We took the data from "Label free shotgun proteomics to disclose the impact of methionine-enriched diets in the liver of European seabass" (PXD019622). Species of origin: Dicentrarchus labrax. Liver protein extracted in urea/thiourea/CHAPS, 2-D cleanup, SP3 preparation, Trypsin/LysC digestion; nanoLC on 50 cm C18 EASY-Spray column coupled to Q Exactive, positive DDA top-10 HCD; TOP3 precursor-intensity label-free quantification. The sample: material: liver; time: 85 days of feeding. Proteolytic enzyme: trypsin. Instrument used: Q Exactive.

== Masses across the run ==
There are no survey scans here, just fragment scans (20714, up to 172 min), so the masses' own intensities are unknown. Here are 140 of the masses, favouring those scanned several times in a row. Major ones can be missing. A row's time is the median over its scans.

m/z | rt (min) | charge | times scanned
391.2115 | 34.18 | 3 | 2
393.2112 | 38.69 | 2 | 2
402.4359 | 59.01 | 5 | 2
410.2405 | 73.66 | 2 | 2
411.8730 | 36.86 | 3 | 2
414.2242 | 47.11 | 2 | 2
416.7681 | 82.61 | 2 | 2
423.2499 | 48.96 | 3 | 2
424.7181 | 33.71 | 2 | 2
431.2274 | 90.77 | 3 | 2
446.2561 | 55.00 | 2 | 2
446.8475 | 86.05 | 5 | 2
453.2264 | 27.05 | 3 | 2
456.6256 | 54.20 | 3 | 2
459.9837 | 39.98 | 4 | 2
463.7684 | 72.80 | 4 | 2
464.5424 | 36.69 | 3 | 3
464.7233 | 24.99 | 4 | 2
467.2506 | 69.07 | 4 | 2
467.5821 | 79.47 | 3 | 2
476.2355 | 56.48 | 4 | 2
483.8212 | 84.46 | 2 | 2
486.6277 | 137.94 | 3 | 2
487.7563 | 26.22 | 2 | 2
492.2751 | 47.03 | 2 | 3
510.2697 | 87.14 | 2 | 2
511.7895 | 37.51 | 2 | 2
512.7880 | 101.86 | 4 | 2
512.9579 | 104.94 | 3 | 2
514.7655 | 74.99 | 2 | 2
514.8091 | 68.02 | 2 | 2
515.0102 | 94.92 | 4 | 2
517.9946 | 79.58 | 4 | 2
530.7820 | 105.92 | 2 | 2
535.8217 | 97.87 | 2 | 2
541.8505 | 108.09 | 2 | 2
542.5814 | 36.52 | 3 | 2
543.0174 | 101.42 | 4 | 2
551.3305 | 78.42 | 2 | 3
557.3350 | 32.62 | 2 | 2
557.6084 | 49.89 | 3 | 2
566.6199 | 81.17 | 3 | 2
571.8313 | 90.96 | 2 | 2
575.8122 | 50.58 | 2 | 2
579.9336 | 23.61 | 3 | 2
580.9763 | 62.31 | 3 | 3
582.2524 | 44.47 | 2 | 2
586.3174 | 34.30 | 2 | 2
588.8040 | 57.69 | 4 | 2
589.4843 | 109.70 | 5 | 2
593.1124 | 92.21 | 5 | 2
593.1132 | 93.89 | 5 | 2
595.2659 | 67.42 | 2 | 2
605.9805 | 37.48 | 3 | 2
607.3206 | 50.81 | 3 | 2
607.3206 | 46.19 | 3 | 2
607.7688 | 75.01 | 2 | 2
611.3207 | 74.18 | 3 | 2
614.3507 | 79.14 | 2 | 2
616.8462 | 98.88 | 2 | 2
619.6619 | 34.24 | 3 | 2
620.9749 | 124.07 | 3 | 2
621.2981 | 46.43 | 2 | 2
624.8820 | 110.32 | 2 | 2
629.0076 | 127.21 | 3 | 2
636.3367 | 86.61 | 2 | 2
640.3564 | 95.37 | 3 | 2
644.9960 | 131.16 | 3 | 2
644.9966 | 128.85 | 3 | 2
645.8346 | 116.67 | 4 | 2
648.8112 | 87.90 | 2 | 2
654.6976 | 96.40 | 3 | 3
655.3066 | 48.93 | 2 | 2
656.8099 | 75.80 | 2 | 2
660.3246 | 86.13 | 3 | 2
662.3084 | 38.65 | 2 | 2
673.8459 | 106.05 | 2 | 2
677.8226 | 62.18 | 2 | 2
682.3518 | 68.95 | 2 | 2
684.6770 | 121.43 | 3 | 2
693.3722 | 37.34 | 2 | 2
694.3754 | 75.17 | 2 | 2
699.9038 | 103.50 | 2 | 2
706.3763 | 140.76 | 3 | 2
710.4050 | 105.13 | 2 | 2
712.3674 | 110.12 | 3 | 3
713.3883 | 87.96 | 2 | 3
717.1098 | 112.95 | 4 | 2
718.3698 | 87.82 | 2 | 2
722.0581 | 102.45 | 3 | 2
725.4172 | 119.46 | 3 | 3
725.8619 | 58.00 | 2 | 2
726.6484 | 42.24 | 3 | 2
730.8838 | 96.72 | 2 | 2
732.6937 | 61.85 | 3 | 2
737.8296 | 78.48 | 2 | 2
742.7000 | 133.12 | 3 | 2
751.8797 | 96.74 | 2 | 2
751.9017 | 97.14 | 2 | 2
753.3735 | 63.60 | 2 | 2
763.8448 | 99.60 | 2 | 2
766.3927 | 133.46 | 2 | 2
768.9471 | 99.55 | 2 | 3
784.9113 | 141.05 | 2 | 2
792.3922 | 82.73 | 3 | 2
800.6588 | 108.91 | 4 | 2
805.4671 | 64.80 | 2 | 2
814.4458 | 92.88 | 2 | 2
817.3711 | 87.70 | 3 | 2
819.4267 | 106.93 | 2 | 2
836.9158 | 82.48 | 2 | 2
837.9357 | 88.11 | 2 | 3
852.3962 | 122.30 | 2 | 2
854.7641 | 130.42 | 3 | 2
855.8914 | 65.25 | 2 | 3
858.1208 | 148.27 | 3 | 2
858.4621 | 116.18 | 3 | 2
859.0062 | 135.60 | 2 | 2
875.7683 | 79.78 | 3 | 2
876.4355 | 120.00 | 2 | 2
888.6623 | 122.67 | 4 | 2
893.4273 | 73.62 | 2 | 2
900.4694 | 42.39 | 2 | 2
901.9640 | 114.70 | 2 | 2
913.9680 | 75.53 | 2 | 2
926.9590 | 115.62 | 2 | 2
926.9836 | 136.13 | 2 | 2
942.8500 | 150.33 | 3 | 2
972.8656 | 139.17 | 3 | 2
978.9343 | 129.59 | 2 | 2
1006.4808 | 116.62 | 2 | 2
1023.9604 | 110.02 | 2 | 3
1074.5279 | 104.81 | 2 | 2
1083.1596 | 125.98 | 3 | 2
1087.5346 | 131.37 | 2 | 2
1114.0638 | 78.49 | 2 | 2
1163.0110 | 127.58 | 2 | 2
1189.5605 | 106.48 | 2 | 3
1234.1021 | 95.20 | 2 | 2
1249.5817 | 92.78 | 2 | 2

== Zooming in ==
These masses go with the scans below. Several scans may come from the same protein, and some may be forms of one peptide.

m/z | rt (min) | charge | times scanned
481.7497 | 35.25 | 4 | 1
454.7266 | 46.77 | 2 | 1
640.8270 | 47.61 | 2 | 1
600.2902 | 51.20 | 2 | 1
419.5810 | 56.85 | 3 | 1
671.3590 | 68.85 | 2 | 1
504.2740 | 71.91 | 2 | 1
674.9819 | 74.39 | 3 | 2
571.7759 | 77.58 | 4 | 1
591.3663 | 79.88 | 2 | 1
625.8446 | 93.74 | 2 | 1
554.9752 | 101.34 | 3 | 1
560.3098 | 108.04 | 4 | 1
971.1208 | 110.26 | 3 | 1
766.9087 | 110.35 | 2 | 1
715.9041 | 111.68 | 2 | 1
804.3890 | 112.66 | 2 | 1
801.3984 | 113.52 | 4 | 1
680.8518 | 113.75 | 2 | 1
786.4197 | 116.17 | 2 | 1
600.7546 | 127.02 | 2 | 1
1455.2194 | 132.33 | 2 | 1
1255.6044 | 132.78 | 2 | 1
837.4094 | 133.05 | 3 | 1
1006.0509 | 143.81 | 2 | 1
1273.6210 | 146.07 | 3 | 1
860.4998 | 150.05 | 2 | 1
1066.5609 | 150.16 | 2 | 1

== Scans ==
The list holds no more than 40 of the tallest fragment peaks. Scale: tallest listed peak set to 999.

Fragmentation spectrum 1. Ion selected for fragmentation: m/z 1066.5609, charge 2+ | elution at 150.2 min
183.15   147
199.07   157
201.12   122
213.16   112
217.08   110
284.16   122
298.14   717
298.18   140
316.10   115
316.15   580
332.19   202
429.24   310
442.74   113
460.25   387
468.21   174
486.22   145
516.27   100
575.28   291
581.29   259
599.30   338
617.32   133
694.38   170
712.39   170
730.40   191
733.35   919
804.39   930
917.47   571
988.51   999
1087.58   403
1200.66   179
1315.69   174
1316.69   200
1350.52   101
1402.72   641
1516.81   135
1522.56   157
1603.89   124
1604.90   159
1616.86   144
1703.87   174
Matched peaks:
199.07	b2-H2O+
201.12	int. TV
213.16	int. VL
217.08	b2+
298.14	b3-H2O+
316.15	b3+
332.19	y3+
429.24	b4+
460.25	y4+
516.27	b5+
575.28	y5+
599.30	b6-H2O+
617.32	b6+
712.39	b7-H2O+
730.40	b7+
733.35	y7+
804.39	y8+
917.47	y9+
988.51	y10+
1087.58	y11+
1200.66	y12+
1315.69	y13+
1316.69	y13+ 13C
1402.72	y14+
1616.86	y16+
1703.87	y17+
Top candidate: DTVLSTLSDLVALAGTDQGQK (0.99)

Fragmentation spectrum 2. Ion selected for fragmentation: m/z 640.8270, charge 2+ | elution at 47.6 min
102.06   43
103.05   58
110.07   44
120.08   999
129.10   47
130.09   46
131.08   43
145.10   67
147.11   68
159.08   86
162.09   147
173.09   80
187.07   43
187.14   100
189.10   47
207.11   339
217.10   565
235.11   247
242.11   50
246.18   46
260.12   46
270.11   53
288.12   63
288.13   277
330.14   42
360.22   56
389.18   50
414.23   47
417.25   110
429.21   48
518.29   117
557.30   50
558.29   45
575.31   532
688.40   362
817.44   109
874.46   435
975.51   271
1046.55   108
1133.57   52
Matched peaks:
102.06	immonium E
120.08	immonium F
129.10	y1-H2O+
130.09	y1-NH3+
131.08	int. SA-CO
145.10	int. AT-CO
147.11	y1+
159.08	int. SA
173.09	int. AT
187.07	int. GE
207.11	a2+
217.10	b2-H2O+
235.11	b2+
242.11	int. SAT-H2O
246.18	y2+
260.12	int. SAT
270.11	int. TGE-H2O
288.12	int. TGE
288.13	b3-H2O+
330.14	int. GTGN
360.22	y3+
389.18	b4-H2O+
417.25	y4+
518.29	y5+
557.30	y6-H2O+
558.29	y6-NH3+
575.31	y6+
688.40	y7+
817.44	y8+
874.46	y9+
975.51	y10+
1046.55	y11+
1133.57	y12+
Top candidate: FSATGELGTGNVK (0.99)

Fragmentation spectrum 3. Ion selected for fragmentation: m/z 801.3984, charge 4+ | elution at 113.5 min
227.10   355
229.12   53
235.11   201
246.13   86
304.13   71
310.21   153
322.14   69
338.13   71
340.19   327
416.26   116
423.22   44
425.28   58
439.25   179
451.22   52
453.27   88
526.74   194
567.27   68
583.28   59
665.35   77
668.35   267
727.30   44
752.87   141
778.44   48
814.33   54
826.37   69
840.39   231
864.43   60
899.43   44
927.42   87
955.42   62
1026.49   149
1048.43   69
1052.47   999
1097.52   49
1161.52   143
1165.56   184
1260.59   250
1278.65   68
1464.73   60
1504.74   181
Matched peaks:
227.10	int. EP
229.12	int. VE
235.11	b2+
304.13	b3-H2O+
310.21	int. IVP
322.14	b3+
340.19	int. PEI
416.26	y3+
439.25	int. PIVE
453.27	int. PEIL
526.74	y9++
583.28	y10++
665.35	int. PIVEPE
668.35	y5+
752.87	y13++
840.39	y7+
955.42	y8+
1048.43	b9+
1052.47	y9+
1161.52	b10+
1165.56	y10+
1260.59	b11+
1278.65	y11+
1504.74	y13+
Top candidate: YASIC(+57.02)QMHGIVPIVEPEILPDGDHDLQR (0.90)

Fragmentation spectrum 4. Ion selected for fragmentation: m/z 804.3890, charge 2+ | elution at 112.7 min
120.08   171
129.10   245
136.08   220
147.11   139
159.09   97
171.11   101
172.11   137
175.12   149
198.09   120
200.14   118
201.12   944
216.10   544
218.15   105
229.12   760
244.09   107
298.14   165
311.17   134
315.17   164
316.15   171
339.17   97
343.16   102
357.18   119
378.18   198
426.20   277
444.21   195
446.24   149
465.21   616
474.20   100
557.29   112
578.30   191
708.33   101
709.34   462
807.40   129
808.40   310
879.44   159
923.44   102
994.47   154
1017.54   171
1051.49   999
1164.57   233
Matched peaks:
129.10	y1-H2O+
147.11	y1+
171.11	int. IG
198.09	int. SQ-H2O
200.14	y2-H2O+
201.12	a2+
216.10	int. SQ
218.15	y2+
229.12	b2+
244.09	int. GDA
298.14	b3-H2O+
316.15	b3+
343.16	int. GDAV
357.18	int. IGDA
378.18	y3+
426.20	b4-H2O+
444.21	b4+
465.21	y4+
557.29	b5+
578.30	y5+
709.34	y6+
808.40	y7+
879.44	y8+
994.47	y9+
1051.49	y10+
1164.57	y11+
Top candidate: DLSQIGDAVMISC(+57.02)AK (0.99)

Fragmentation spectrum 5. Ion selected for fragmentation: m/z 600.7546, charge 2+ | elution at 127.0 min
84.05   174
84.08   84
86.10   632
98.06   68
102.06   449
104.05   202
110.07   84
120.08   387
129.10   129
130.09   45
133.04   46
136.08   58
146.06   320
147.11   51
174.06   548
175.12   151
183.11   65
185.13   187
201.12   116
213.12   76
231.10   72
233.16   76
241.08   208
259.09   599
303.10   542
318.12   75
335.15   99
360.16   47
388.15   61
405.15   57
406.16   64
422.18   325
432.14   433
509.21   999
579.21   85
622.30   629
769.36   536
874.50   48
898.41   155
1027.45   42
Matched peaks:
84.05	immonium E-H2O
84.08	immonium K-NH3
102.06	immonium E
104.05	immonium M
129.10	y1-H2O+
130.09	y1-NH3+
136.08	immonium Y
146.06	a1+
147.11	y1+
174.06	b1+
303.10	b2+
898.41	y9+
1027.45	y10+
Top candidate: (+42.01)-MEGM(+15.99)QAYGAGK (0.40)

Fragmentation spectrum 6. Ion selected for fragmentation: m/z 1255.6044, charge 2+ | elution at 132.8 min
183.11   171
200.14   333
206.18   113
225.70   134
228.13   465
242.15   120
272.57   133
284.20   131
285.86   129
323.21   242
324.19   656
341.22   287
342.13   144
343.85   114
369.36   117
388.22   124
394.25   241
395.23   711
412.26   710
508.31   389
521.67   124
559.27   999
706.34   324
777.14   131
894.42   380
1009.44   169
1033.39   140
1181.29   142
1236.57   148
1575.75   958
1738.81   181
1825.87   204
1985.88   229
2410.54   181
Matched peaks:
200.14	a2+
228.13	b2+
284.20	int. VLA
323.21	b3-H2O+
324.19	b3-NH3+
341.22	b3+
342.13	int. PED
394.25	b4-H2O+
395.23	b4-NH3+
412.26	b4+
508.31	b5-NH3+
559.27	y5+
706.34	y6+
894.42	y8+
1009.44	y9+
1236.57	y11+
1575.75	y14+
1738.81	y15+
1825.87	y16+
1985.88	y17+
Top candidate: QVLALC(+57.02)SYPELLNDSTFPEDAK (0.99)

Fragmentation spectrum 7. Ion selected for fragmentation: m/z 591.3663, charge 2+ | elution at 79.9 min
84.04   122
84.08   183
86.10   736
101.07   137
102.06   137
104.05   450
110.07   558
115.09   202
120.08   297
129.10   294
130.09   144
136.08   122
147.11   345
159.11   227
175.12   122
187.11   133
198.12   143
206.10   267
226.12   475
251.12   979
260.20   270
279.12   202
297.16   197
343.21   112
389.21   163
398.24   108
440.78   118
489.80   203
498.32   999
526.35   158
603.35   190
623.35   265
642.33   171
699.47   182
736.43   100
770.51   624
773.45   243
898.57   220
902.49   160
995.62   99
Matched peaks:
84.04	immonium Q-NH3
84.08	immonium K-NH3
86.10	immonium L/I
101.07	immonium Q
129.10	y1-H2O+
130.09	y1-NH3+
147.11	y1+
159.11	a2+
187.11	b2+
260.20	y2+
297.16	int. PQA
489.80	y9-NH3++
498.32	y9++
623.35	int. PQALNV
699.47	y6+
770.51	y7+
898.57	y8+
995.62	y9+
Top candidate: VSPQALNVIIK (0.99)

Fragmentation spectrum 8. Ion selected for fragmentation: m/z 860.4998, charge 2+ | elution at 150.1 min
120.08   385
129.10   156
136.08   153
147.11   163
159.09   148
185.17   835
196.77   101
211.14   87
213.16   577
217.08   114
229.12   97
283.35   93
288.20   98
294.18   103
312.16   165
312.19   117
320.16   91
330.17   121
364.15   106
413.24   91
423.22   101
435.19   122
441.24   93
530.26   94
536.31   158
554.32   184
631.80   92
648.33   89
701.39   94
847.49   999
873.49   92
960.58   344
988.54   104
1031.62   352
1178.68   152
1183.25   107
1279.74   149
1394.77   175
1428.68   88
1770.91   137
Matched peaks:
120.08	immonium F
129.10	y1-H2O+
147.11	y1+
185.17	a2+
211.14	int. LP
213.16	b2+
217.08	int. DT
229.12	int. LD
294.18	y2+
312.16	int. LDT-H2O
312.19	int. PLT
320.16	int. TFA
330.17	int. LDT
364.15	int. DTF
435.19	int. DTFA
441.24	int. PLTE
536.31	y4+
554.32	int. PLTEL
701.39	int. PLTELF
847.49	y7+
960.58	y8+
1031.62	y9+
1178.68	y10+
1279.74	y11+
1394.77	y12+
Top candidate: LVLDTFALPLTELFK (0.98)

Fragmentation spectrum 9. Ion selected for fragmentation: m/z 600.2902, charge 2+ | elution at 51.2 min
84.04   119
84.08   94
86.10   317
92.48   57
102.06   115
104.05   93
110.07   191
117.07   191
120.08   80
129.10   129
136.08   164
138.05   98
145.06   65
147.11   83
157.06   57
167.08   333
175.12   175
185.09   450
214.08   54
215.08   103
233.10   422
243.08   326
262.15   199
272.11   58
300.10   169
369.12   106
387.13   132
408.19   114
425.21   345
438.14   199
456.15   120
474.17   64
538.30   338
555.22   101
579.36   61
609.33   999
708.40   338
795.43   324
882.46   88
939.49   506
Matched peaks:
84.04	immonium E-H2O
86.10	immonium L/I
102.06	a1+
104.05	immonium M
117.07	int. GS-CO
136.08	immonium Y
145.06	int. GS
175.12	y1+
233.10	a2+
243.08	b2-H2O+
262.15	y2+
300.10	b3-H2O+
387.13	b4-H2O+
408.19	y3-NH3+
425.21	y3+
474.17	b5-H2O+
538.30	y4+
609.33	y5+
708.40	y6+
795.43	y7+
882.46	y8+
939.49	y9+
Top candidate: EMGSSVALYSR (0.99)

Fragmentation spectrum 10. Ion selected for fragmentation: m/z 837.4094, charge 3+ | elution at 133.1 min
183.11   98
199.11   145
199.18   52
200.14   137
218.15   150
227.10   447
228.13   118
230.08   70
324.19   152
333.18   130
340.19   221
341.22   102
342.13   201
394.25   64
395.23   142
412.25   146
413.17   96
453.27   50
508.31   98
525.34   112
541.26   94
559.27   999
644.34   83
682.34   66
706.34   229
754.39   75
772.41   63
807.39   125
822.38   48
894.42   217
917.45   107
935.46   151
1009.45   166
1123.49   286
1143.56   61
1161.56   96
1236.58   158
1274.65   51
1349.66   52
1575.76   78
Same neutral mass as scan 6, at another charge and at about the same time. Recurring here: that scan's b3+, b4+, y5+, y6+, y8+, y9+, y11+ and y14+.
Matched peaks:
199.11	int. PE-CO
200.14	a2+
218.15	y2+
227.10	int. PE
228.13	b2+
230.08	int. ND
324.19	b3-NH3+
333.18	y3+
340.19	int. PEL
341.22	b3+
342.13	int. PED
394.25	b4-H2O+
395.23	b4-NH3+
412.25	b4+
413.17	int. PEDA
453.27	int. PELL
508.31	b5-NH3+
525.34	b5+
541.26	y5-H2O+
559.27	y5+
682.34	int. PELLND
706.34	y6+
754.39	b7-H2O+
772.41	b7+
807.39	y7+
894.42	y8+
917.45	b8-H2O+
935.46	b8+
1009.45	y9+
1123.49	y10+
1143.56	b10-H2O+
1161.56	b10+
1236.58	y11+
1274.65	b11+
1349.66	y12+
1575.76	y14+
Top candidate: QVLALC(+57.02)SYPELLNDSTFPEDAK (0.99)

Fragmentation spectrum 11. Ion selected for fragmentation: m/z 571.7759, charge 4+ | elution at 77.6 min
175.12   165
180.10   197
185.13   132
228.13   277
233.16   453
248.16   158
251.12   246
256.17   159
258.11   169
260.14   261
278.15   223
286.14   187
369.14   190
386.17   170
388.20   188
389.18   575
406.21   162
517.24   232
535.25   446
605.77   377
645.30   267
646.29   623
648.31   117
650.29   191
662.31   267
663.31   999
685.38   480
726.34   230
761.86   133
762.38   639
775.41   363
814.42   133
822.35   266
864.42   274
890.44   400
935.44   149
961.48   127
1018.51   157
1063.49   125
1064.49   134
Matched peaks:
185.13	int. LA
228.13	int. VQ
258.11	int. QE
260.14	b2+
278.15	y2+
386.17	int. QEQ
388.20	y3-H2O+
389.18	b3+
406.21	y3+
517.24	y4-H2O+
535.25	y4+
605.77	b11++
645.30	y5-H2O+
646.29	y5-NH3+
662.31	b12++
663.31	y5+
726.34	b14++
761.86	b15++
762.38	y6+
890.44	y8+
961.48	y9+
Top candidate: MKEPASHGWGELAGAVQEQMK (0.99)

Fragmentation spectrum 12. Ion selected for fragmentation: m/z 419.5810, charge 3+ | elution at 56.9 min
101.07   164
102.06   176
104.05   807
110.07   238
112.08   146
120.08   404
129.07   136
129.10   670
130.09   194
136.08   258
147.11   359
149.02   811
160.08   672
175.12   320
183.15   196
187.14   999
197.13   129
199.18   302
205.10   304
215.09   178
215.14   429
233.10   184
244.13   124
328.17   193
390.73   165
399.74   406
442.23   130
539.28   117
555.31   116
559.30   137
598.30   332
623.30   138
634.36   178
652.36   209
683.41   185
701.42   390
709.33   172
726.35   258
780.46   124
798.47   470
Matched peaks:
104.05	immonium M
129.10	y1-H2O+
130.09	y1-NH3+
147.11	y1+
205.10	a2+
215.09	b2-H2O+
233.10	b2+
328.17	b3-H2O+
390.73	y7-H2O++
399.74	y7++
442.23	int. PTDK
539.28	int. PPTDK
555.31	int. PTDKL
652.36	int. PPTDKL
683.41	y6-H2O+
701.42	y6+
780.46	y7-H2O+
798.47	y7+
Top candidate: MTILPPTDKLK (0.90)

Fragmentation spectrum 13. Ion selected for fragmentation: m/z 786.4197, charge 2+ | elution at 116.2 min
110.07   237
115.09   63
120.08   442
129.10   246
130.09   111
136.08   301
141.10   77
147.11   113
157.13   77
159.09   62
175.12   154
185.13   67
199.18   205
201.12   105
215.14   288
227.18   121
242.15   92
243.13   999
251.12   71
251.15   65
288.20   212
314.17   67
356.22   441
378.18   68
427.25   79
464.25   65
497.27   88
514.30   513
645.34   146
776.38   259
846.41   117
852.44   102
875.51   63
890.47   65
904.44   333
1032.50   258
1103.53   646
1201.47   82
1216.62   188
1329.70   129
Matched peaks:
157.13	int. IA-CO
175.12	y1+
185.13	int. IA
199.18	int. LI-CO
215.14	a2+
227.18	int. LI
243.13	b2+
288.20	y2+
356.22	b3+
427.25	int. ELIA
497.27	y4-NH3+
514.30	y4+
645.34	y5+
776.38	y6+
904.44	y7+
1032.50	y8+
1103.53	y9+
1216.62	y10+
1329.70	y11+
Top candidate: IELIAQQMMPEIR (0.99)

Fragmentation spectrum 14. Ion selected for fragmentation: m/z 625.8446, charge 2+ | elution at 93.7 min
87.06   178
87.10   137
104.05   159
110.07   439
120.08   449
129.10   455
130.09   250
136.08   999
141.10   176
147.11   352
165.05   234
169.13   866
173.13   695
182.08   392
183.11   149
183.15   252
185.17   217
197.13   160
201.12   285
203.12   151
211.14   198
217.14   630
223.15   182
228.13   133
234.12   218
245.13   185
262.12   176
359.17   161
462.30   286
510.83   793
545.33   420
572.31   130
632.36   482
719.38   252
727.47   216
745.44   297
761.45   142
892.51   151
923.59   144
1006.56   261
Matched peaks:
87.06	immonium N
104.05	immonium M
120.08	immonium F
129.10	y1-H2O+
130.09	y1-NH3+
147.11	y1+
217.14	a2+
245.13	b2+
359.17	b3+
545.33	y5+
632.36	y6+
745.44	y7+
892.51	y8+
1006.56	y9+
Top candidate: IMNFISPSLTK (0.99)

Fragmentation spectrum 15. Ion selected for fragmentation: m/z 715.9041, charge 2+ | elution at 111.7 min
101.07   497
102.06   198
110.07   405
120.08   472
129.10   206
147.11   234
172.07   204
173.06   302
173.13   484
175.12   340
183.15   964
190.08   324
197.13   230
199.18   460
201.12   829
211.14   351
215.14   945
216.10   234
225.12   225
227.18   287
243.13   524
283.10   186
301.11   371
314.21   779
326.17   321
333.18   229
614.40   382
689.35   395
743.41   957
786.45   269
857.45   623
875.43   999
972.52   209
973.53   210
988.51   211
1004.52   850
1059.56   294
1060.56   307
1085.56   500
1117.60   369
Matched peaks:
101.07	immonium Q
102.06	immonium E
120.08	immonium F
173.13	a2+
175.12	y1+
201.12	b2+
314.21	b3+
743.41	y6+
857.45	y7+
1004.52	y8+
1117.60	y9+
Top candidate: SLIIFNPTEQLR (0.99)
Probably mixed in: DGQAAINFEHSWGDGVAVLR, 3+, precursor 714.68. Ions: b2+ 173.06, b3+ 301.11, y6+ 614.40, y8+ 786.45, y9+ 972.52, y10+ 1059.56

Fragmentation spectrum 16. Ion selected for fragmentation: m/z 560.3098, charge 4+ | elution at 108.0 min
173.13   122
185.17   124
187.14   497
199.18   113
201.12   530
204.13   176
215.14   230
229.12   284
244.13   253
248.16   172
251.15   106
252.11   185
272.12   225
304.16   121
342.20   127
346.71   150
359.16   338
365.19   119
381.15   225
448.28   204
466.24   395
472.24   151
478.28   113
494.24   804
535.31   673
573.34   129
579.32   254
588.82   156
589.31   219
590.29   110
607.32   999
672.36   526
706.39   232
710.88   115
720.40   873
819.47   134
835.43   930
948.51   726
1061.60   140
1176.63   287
Matched peaks:
173.13	int. SL-CO
201.12	int. SL
215.14	a2+
229.12	int. DI
244.13	int. VSG
248.16	y2+
251.15	int. HL
252.11	int. NH
272.12	int. GVD
304.16	b5++
342.20	int. DIL
359.16	int. SGVD
365.19	int. NHL
381.15	int. ENH
448.28	y4+
466.24	a4+
478.28	int. NHLL
494.24	b4+
535.31	y5+
579.32	a5+
588.82	y10++
589.31	b11++
590.29	b5-NH3+
607.32	b5+
672.36	y6+
720.40	b6+
819.47	b7+
835.43	y7+
948.51	y8+
1061.60	y9+
1176.63	y10+
Top candidate: IENHLLVSGVDILYHSSLTK (0.99)

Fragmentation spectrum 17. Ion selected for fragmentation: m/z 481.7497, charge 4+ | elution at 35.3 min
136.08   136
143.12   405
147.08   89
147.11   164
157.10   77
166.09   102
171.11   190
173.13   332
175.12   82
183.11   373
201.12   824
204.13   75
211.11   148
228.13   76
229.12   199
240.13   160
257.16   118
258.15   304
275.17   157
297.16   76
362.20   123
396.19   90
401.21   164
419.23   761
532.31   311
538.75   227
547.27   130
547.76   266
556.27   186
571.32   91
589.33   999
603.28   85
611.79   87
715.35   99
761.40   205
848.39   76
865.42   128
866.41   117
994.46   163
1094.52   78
Matched peaks:
143.12	int. GL-CO
147.11	y1+
171.11	int. GL
201.12	a2+
211.11	b2-H2O+
228.13	int. GLG
229.12	b2+
257.16	y2-H2O+
258.15	y2-NH3+
275.17	y2+
362.20	y3+
396.19	b7-H2O++
401.21	y4-H2O+
419.23	y4+
532.31	y5+
538.75	b10-H2O++
547.76	b10++
571.32	y6-H2O+
589.33	y6+
611.79	b11++
1094.52	b10+
Top candidate: EVEKEHGLGDQIGLGSQK (0.99)

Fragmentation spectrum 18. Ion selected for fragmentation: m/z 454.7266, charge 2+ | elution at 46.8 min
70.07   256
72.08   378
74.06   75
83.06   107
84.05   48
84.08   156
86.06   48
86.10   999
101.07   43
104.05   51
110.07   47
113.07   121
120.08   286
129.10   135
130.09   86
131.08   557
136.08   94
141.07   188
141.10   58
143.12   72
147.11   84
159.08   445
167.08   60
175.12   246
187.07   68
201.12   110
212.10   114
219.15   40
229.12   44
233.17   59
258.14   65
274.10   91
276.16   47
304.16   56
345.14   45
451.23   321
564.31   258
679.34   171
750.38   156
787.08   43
Matched peaks:
84.05	immonium E-H2O
86.10	immonium L/I
120.08	immonium F
131.08	a2+
141.07	b2-H2O+
159.08	b2+
175.12	y1+
187.07	int. AD
201.12	int. DL-CO
212.10	b3-H2O+
229.12	int. DL
274.10	int. SAD
304.16	y2+
345.14	b4+
451.23	y3+
564.31	y4+
679.34	y5+
750.38	y6+
Top candidate: ASADLFER (0.99)

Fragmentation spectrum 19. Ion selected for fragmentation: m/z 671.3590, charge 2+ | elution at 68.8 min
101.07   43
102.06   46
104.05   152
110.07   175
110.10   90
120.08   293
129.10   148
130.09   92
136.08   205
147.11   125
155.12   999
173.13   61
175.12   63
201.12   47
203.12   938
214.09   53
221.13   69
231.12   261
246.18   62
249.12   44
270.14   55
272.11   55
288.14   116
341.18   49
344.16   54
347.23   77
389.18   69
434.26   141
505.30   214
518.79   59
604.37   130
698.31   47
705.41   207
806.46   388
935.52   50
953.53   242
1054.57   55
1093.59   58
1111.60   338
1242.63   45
Matched peaks:
104.05	immonium M
120.08	immonium F
129.10	y1-H2O+
130.09	y1-NH3+
147.11	y1+
173.13	int. TV-CO
201.12	int. TV
203.12	a2+
221.13	int. TF-CO
231.12	b2+
246.18	y2+
249.12	int. TF
288.14	b3+
347.23	y3+
389.18	b4+
434.26	y4+
505.30	y5+
518.79	y10-H2O++
604.37	y6+
705.41	y7+
806.46	y8+
935.52	y9-H2O+
953.53	y9+
1054.57	y10+
1093.59	y11-H2O+
1111.60	y11+
1242.63	y12+
Top candidate: VMGTFTTVASTVK (0.99)

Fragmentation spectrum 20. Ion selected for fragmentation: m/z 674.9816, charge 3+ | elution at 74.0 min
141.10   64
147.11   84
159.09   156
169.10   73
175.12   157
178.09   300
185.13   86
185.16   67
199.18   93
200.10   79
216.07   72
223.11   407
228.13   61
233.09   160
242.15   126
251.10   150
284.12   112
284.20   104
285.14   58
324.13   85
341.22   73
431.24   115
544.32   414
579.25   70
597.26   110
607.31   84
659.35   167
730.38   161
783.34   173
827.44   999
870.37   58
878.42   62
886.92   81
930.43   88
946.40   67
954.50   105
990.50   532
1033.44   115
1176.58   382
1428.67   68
Matched peaks: none made
Top candidate: no peptide assigned

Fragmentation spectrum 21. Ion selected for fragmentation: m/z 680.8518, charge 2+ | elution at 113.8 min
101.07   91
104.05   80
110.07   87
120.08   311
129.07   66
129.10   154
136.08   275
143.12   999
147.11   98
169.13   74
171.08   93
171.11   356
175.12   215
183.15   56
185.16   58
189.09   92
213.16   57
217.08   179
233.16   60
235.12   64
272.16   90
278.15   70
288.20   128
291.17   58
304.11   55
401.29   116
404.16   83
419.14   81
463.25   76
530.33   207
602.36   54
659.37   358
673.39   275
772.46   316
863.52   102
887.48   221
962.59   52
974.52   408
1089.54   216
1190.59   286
Matched peaks:
143.12	a2+
171.11	b2+
175.12	y1+
189.09	int. TD-CO
217.08	int. TD
272.16	b3+
288.20	y2+
304.11	int. TDS
401.29	y3+
419.14	int. TDSD
530.33	y4+
659.37	y5+
772.46	y6+
887.48	y7+
974.52	y8+
1089.54	y9+
1190.59	y10+
Top candidate: GITDSDLEEILR (0.99)

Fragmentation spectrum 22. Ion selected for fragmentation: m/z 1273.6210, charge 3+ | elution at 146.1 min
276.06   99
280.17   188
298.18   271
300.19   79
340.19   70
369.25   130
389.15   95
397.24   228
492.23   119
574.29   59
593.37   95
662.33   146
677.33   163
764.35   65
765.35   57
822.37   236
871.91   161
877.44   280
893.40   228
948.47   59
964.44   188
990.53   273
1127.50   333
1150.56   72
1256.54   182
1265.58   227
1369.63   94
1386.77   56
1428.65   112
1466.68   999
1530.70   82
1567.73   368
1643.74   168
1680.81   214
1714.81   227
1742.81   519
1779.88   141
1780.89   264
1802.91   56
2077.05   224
Matched peaks:
276.06	int. C(+57.02)D
280.17	int. VPT-H2O
298.18	int. VPT
300.19	int. TVV
340.19	int. PLE
389.15	int. LC(+57.02)D
397.24	int. VPTV
492.23	y4+
574.29	int. PLEYA
662.33	y6+
677.33	b5+
764.35	b6+
765.35	b12++
822.37	y7+
871.91	b14++
877.44	b7+
893.40	y8+
964.44	y9+
990.53	b8+
1127.50	y10+
1150.56	b9+
1256.54	y11+
1265.58	b10+
1369.63	y12+
1428.65	b11+
1466.68	y13+
1567.73	y14+
1643.74	b13+
1680.81	y15+
1714.81	a14+
1742.81	b14+
1779.88	y16+
1780.89	y16+ 13C
2077.05	y19+
Top candidate: LYREDSILC(+57.02)DYTNVPTVVLTPLEYAAC(+57.02)GLSEEK (0.99)

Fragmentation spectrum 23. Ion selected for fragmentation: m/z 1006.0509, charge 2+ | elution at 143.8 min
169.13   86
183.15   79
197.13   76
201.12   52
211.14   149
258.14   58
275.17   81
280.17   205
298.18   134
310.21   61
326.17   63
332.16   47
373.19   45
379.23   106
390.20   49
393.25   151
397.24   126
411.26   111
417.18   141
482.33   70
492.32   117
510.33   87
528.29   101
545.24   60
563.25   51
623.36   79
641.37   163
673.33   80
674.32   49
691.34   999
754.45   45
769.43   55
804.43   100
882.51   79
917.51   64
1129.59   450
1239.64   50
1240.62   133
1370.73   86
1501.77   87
Matched peaks:
169.13	int. PV-CO
183.15	a2+
197.13	int. PV
201.12	int. VT
211.14	b2+
258.14	y2-NH3+
275.17	y2+
280.17	int. PVT-H2O
298.18	int. PVT
310.21	b3+
326.17	int. PDL
332.16	int. TVM
373.19	int. MLQ
390.20	y3+
393.25	b4-H2O+
397.24	int. PVTV
411.26	b4+
417.18	int. PGFD
482.33	a5+
492.32	b5-H2O+
510.33	b5+
528.29	int. PVTVM
545.24	int. PGFDQ
623.36	b6-H2O+
641.37	b6+
673.33	y6-H2O+
674.32	y6-NH3+
691.34	y6+
754.45	b7+
804.43	y7+
882.51	b8+
917.51	y8+
1129.59	y10+
1239.64	y11-H2O+
1240.62	y11-NH3+
1370.73	y12+
1501.77	y13+
Top candidate: LPVTVMLQPDLLPGFDQK (0.99)

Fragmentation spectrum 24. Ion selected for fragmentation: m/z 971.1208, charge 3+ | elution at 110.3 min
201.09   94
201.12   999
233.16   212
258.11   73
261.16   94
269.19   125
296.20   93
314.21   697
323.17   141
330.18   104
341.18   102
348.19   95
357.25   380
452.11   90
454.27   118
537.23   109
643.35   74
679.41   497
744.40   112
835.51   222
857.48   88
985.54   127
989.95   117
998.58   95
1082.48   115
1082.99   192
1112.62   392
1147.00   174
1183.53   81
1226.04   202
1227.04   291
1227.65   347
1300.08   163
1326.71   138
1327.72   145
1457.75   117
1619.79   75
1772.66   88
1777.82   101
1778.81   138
Matched peaks:
201.09	int. AE
201.12	b2+
233.16	int. LF-CO
258.11	int. AEG
261.16	int. LF
296.20	b3-H2O+
314.21	b3+
323.17	int. PPQ
330.18	int. LFS-H2O
348.19	int. LFS
357.25	y3+
452.11	int. C(+57.02)C(+57.02)M
679.41	y6+
835.51	y7+
998.58	y8+
1082.48	y18++
1082.99	y18++ 13C
1112.62	y9+
1147.00	y19++
1226.04	y21++
1227.65	y10+
1326.71	y11+
1327.72	y11+ 13C
1457.75	y12+
1777.82	y14+
1778.81	y14+ 13C
Top candidate: SLLFSAEGEAEC(+57.02)C(+57.02)MVDNYRPPQPLK (0.99)

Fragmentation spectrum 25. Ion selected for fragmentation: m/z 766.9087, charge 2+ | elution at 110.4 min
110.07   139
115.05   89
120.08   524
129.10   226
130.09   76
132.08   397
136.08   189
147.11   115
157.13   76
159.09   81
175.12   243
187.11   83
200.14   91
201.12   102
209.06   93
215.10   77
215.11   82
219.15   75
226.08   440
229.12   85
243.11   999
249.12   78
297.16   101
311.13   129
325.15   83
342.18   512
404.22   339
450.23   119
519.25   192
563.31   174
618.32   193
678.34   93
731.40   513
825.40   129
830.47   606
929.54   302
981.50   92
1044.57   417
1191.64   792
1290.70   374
Matched peaks:
120.08	immonium F
175.12	y1+
187.11	int. DV-CO
215.10	int. DV
215.11	a2+
226.08	b2-NH3+
243.11	b2+
325.15	b3-NH3+
342.18	b3+
404.22	y4+
519.25	y5+
618.32	y6+
731.40	y7+
830.47	y8+
929.54	y9+
1044.57	y10+
1191.64	y11+
1290.70	y12+
Top candidate: NQVFDVVLVDTAGR (0.99)

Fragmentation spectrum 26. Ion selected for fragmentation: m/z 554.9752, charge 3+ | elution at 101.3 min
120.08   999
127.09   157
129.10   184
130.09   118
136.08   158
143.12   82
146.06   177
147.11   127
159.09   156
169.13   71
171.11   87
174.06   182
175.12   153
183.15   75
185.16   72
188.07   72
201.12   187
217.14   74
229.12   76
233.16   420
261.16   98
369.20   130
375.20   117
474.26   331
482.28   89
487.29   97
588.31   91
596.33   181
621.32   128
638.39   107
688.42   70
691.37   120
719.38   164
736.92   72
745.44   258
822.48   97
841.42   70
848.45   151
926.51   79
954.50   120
Matched peaks:
146.06	a1+
174.06	b1+
175.12	y1+
369.20	y3+
482.28	y4+
596.33	y5+
638.39	y11++
736.92	y13-NH3++
745.44	y13++
841.42	b7+
926.51	a8+
954.50	b8+
Top candidate: (+42.01)-MDVLRPSLINIHGR (0.99)

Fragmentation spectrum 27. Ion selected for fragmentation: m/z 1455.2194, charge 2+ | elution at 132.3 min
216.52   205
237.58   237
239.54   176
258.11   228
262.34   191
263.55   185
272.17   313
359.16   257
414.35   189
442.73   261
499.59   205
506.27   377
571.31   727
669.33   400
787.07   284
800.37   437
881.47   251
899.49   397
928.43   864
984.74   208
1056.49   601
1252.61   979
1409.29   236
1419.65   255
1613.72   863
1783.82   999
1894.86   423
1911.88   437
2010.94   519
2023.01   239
Matched peaks:
258.11	int. EQ
272.17	y2+
359.16	int. TEQ
506.27	y4+
571.31	b5+
669.33	y5+
800.37	y6+
881.47	b8-H2O+
899.49	b8+
928.43	y8+
1056.49	y9+
1252.61	y11+
1613.72	y14+
1783.82	y16+
1894.86	y17-NH3+
1911.88	y17+
2010.94	y18+
Top candidate: LTEQVLNTVQGISC(+57.02)NPVQGAMYSFPR (0.90)

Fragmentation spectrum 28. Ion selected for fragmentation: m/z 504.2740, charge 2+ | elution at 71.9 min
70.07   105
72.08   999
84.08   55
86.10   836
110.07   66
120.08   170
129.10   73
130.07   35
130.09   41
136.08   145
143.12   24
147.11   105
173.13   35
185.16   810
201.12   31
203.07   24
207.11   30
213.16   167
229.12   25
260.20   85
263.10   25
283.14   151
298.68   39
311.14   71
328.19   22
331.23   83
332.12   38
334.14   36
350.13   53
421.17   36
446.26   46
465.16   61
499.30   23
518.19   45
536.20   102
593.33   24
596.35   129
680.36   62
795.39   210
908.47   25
Matched peaks:
72.08	immonium V
84.08	immonium K-NH3
86.10	immonium L/I
120.08	immonium F
129.10	y1-H2O+
130.09	y1-NH3+
147.11	y1+
185.16	a2+
201.12	int. LD-CO
203.07	int. DS
213.16	b2+
229.12	int. LD
260.20	y2+
263.10	int. FD
328.19	b3+
331.23	y3+
332.12	int. DSF-H2O
334.14	int. FDA
350.13	int. DSF
421.17	int. SFDA
446.26	y4+
465.16	int. DSFD
593.33	y5+
680.36	y6+
795.39	y7+
908.47	y8+
Top candidate: VLDSFDAIK (0.99)

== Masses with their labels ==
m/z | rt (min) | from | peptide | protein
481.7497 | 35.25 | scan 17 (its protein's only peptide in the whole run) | EVEKEHGLGDQIGLGSQK | tmem205 (rests on one peptide)
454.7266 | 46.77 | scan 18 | ASADLFER | hmgcs1
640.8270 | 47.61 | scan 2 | FSATGELGTGNVK | PCNA
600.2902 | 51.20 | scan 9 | EMGSSVALYSR | trap1
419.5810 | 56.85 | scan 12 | MTILPPTDKLK | gpt
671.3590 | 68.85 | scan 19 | VMGTFTTVASTVK | srpra
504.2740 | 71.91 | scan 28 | VLDSFDAIK | Carbonic anhydrase (A0A8C4HQX5)
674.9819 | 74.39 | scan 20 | unassigned | -
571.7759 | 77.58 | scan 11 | MKEPASHGWGELAGAVQEQMK | Thioredoxin reductase 1, cytoplasmic (A0A8P4K6V0)
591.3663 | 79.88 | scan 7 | VSPQALNVIIK | gca
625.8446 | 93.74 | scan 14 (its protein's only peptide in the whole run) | IMNFISPSLTK | dio1 (rests on one peptide)
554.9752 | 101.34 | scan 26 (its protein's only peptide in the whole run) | (+42.01)-MDVLRPSLINIHGR | ASCC1 (rests on one peptide)
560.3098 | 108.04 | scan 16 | IENHLLVSGVDILYHSSLTK | Thioredoxin reductase 1, cytoplasmic (A0A8P4K6V0)
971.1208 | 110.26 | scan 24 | SLLFSAEGEAEC(+57.02)C(+57.02)MVDNYRPPQPLK | Carbonic anhydrase (A0A8C4HQX5)
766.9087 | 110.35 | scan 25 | NQVFDVVLVDTAGR | srpra
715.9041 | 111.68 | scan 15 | SLIIFNPTEQLR | man2a1
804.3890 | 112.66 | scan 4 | DLSQIGDAVMISC(+57.02)AK | PCNA
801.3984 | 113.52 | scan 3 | YASIC(+57.02)QMHGIVPIVEPEILPDGDHDLQR | Fructose-bisphosphate aldolase (A0A8C4F7V1)
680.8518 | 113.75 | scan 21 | GITDSDLEEILR | abcd1
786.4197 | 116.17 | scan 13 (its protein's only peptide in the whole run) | IELIAQQMMPEIR | ATPase H+ transporting V1 subunit E1a (A0A8P4GRB0) (rests on one peptide)
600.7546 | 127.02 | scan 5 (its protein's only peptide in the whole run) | (+42.01)-MEGM(+15.99)QAYGAGK (only a guess) | Synaptogyrin (A0A8P4K239), if the peptide is right (rests on one peptide)
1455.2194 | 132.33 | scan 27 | LTEQVLNTVQGISC(+57.02)NPVQGAMYSFPR | gpt
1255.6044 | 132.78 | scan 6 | QVLALC(+57.02)SYPELLNDSTFPEDAK | gpt
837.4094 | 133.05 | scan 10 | QVLALC(+57.02)SYPELLNDSTFPEDAK | gpt
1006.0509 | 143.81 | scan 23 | LPVTVMLQPDLLPGFDQK | Thioredoxin reductase 1, cytoplasmic (A0A8P4K6V0)
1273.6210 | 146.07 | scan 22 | LYREDSILC(+57.02)DYTNVPTVVLTPLEYAAC(+57.02)GLSEEK | Thioredoxin reductase 1, cytoplasmic (A0A8P4K6V0)
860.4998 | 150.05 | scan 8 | LVLDTFALPLTELFK | Exportin-2 (A0A8C4HZ24)
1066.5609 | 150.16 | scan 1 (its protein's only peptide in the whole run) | DTVLSTLSDLVALAGTDQGQK | apoba (rests on one peptide)

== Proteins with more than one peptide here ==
- Scans 2 and 4: 2 peptides of DNA sliding clamp PCNA (PCNA, M4ISJ5). These scans cover residues 150-164 and 169-181 of its 260 residues.
- Scans 6, 10, 12 and 27: 3 peptides of alanine transaminase (gpt, A0A8C4HGV0). These scans cover residues 162-183, 469-494 and 545-555 of its 573 residues.
- Scans 11, 16, 22 and 23: 4 peptides of Thioredoxin reductase 1, cytoplasmic (LOC127358961, A0A8P4K6V0). These scans cover residues 99-119, 223-240, 245-264 and 381-413 of its 522 residues.
- Scans 19 and 25: 2 peptides of SRP receptor subunit alpha (srpra, A0A8C4EMB8). These scans cover residues 392-404 and 529-542 of its 656 residues.
- Scans 24 and 28: 2 peptides of Carbonic anhydrase (A0A8C4HQX5). These scans cover residues 160-168 and 228-252 of its 261 residues.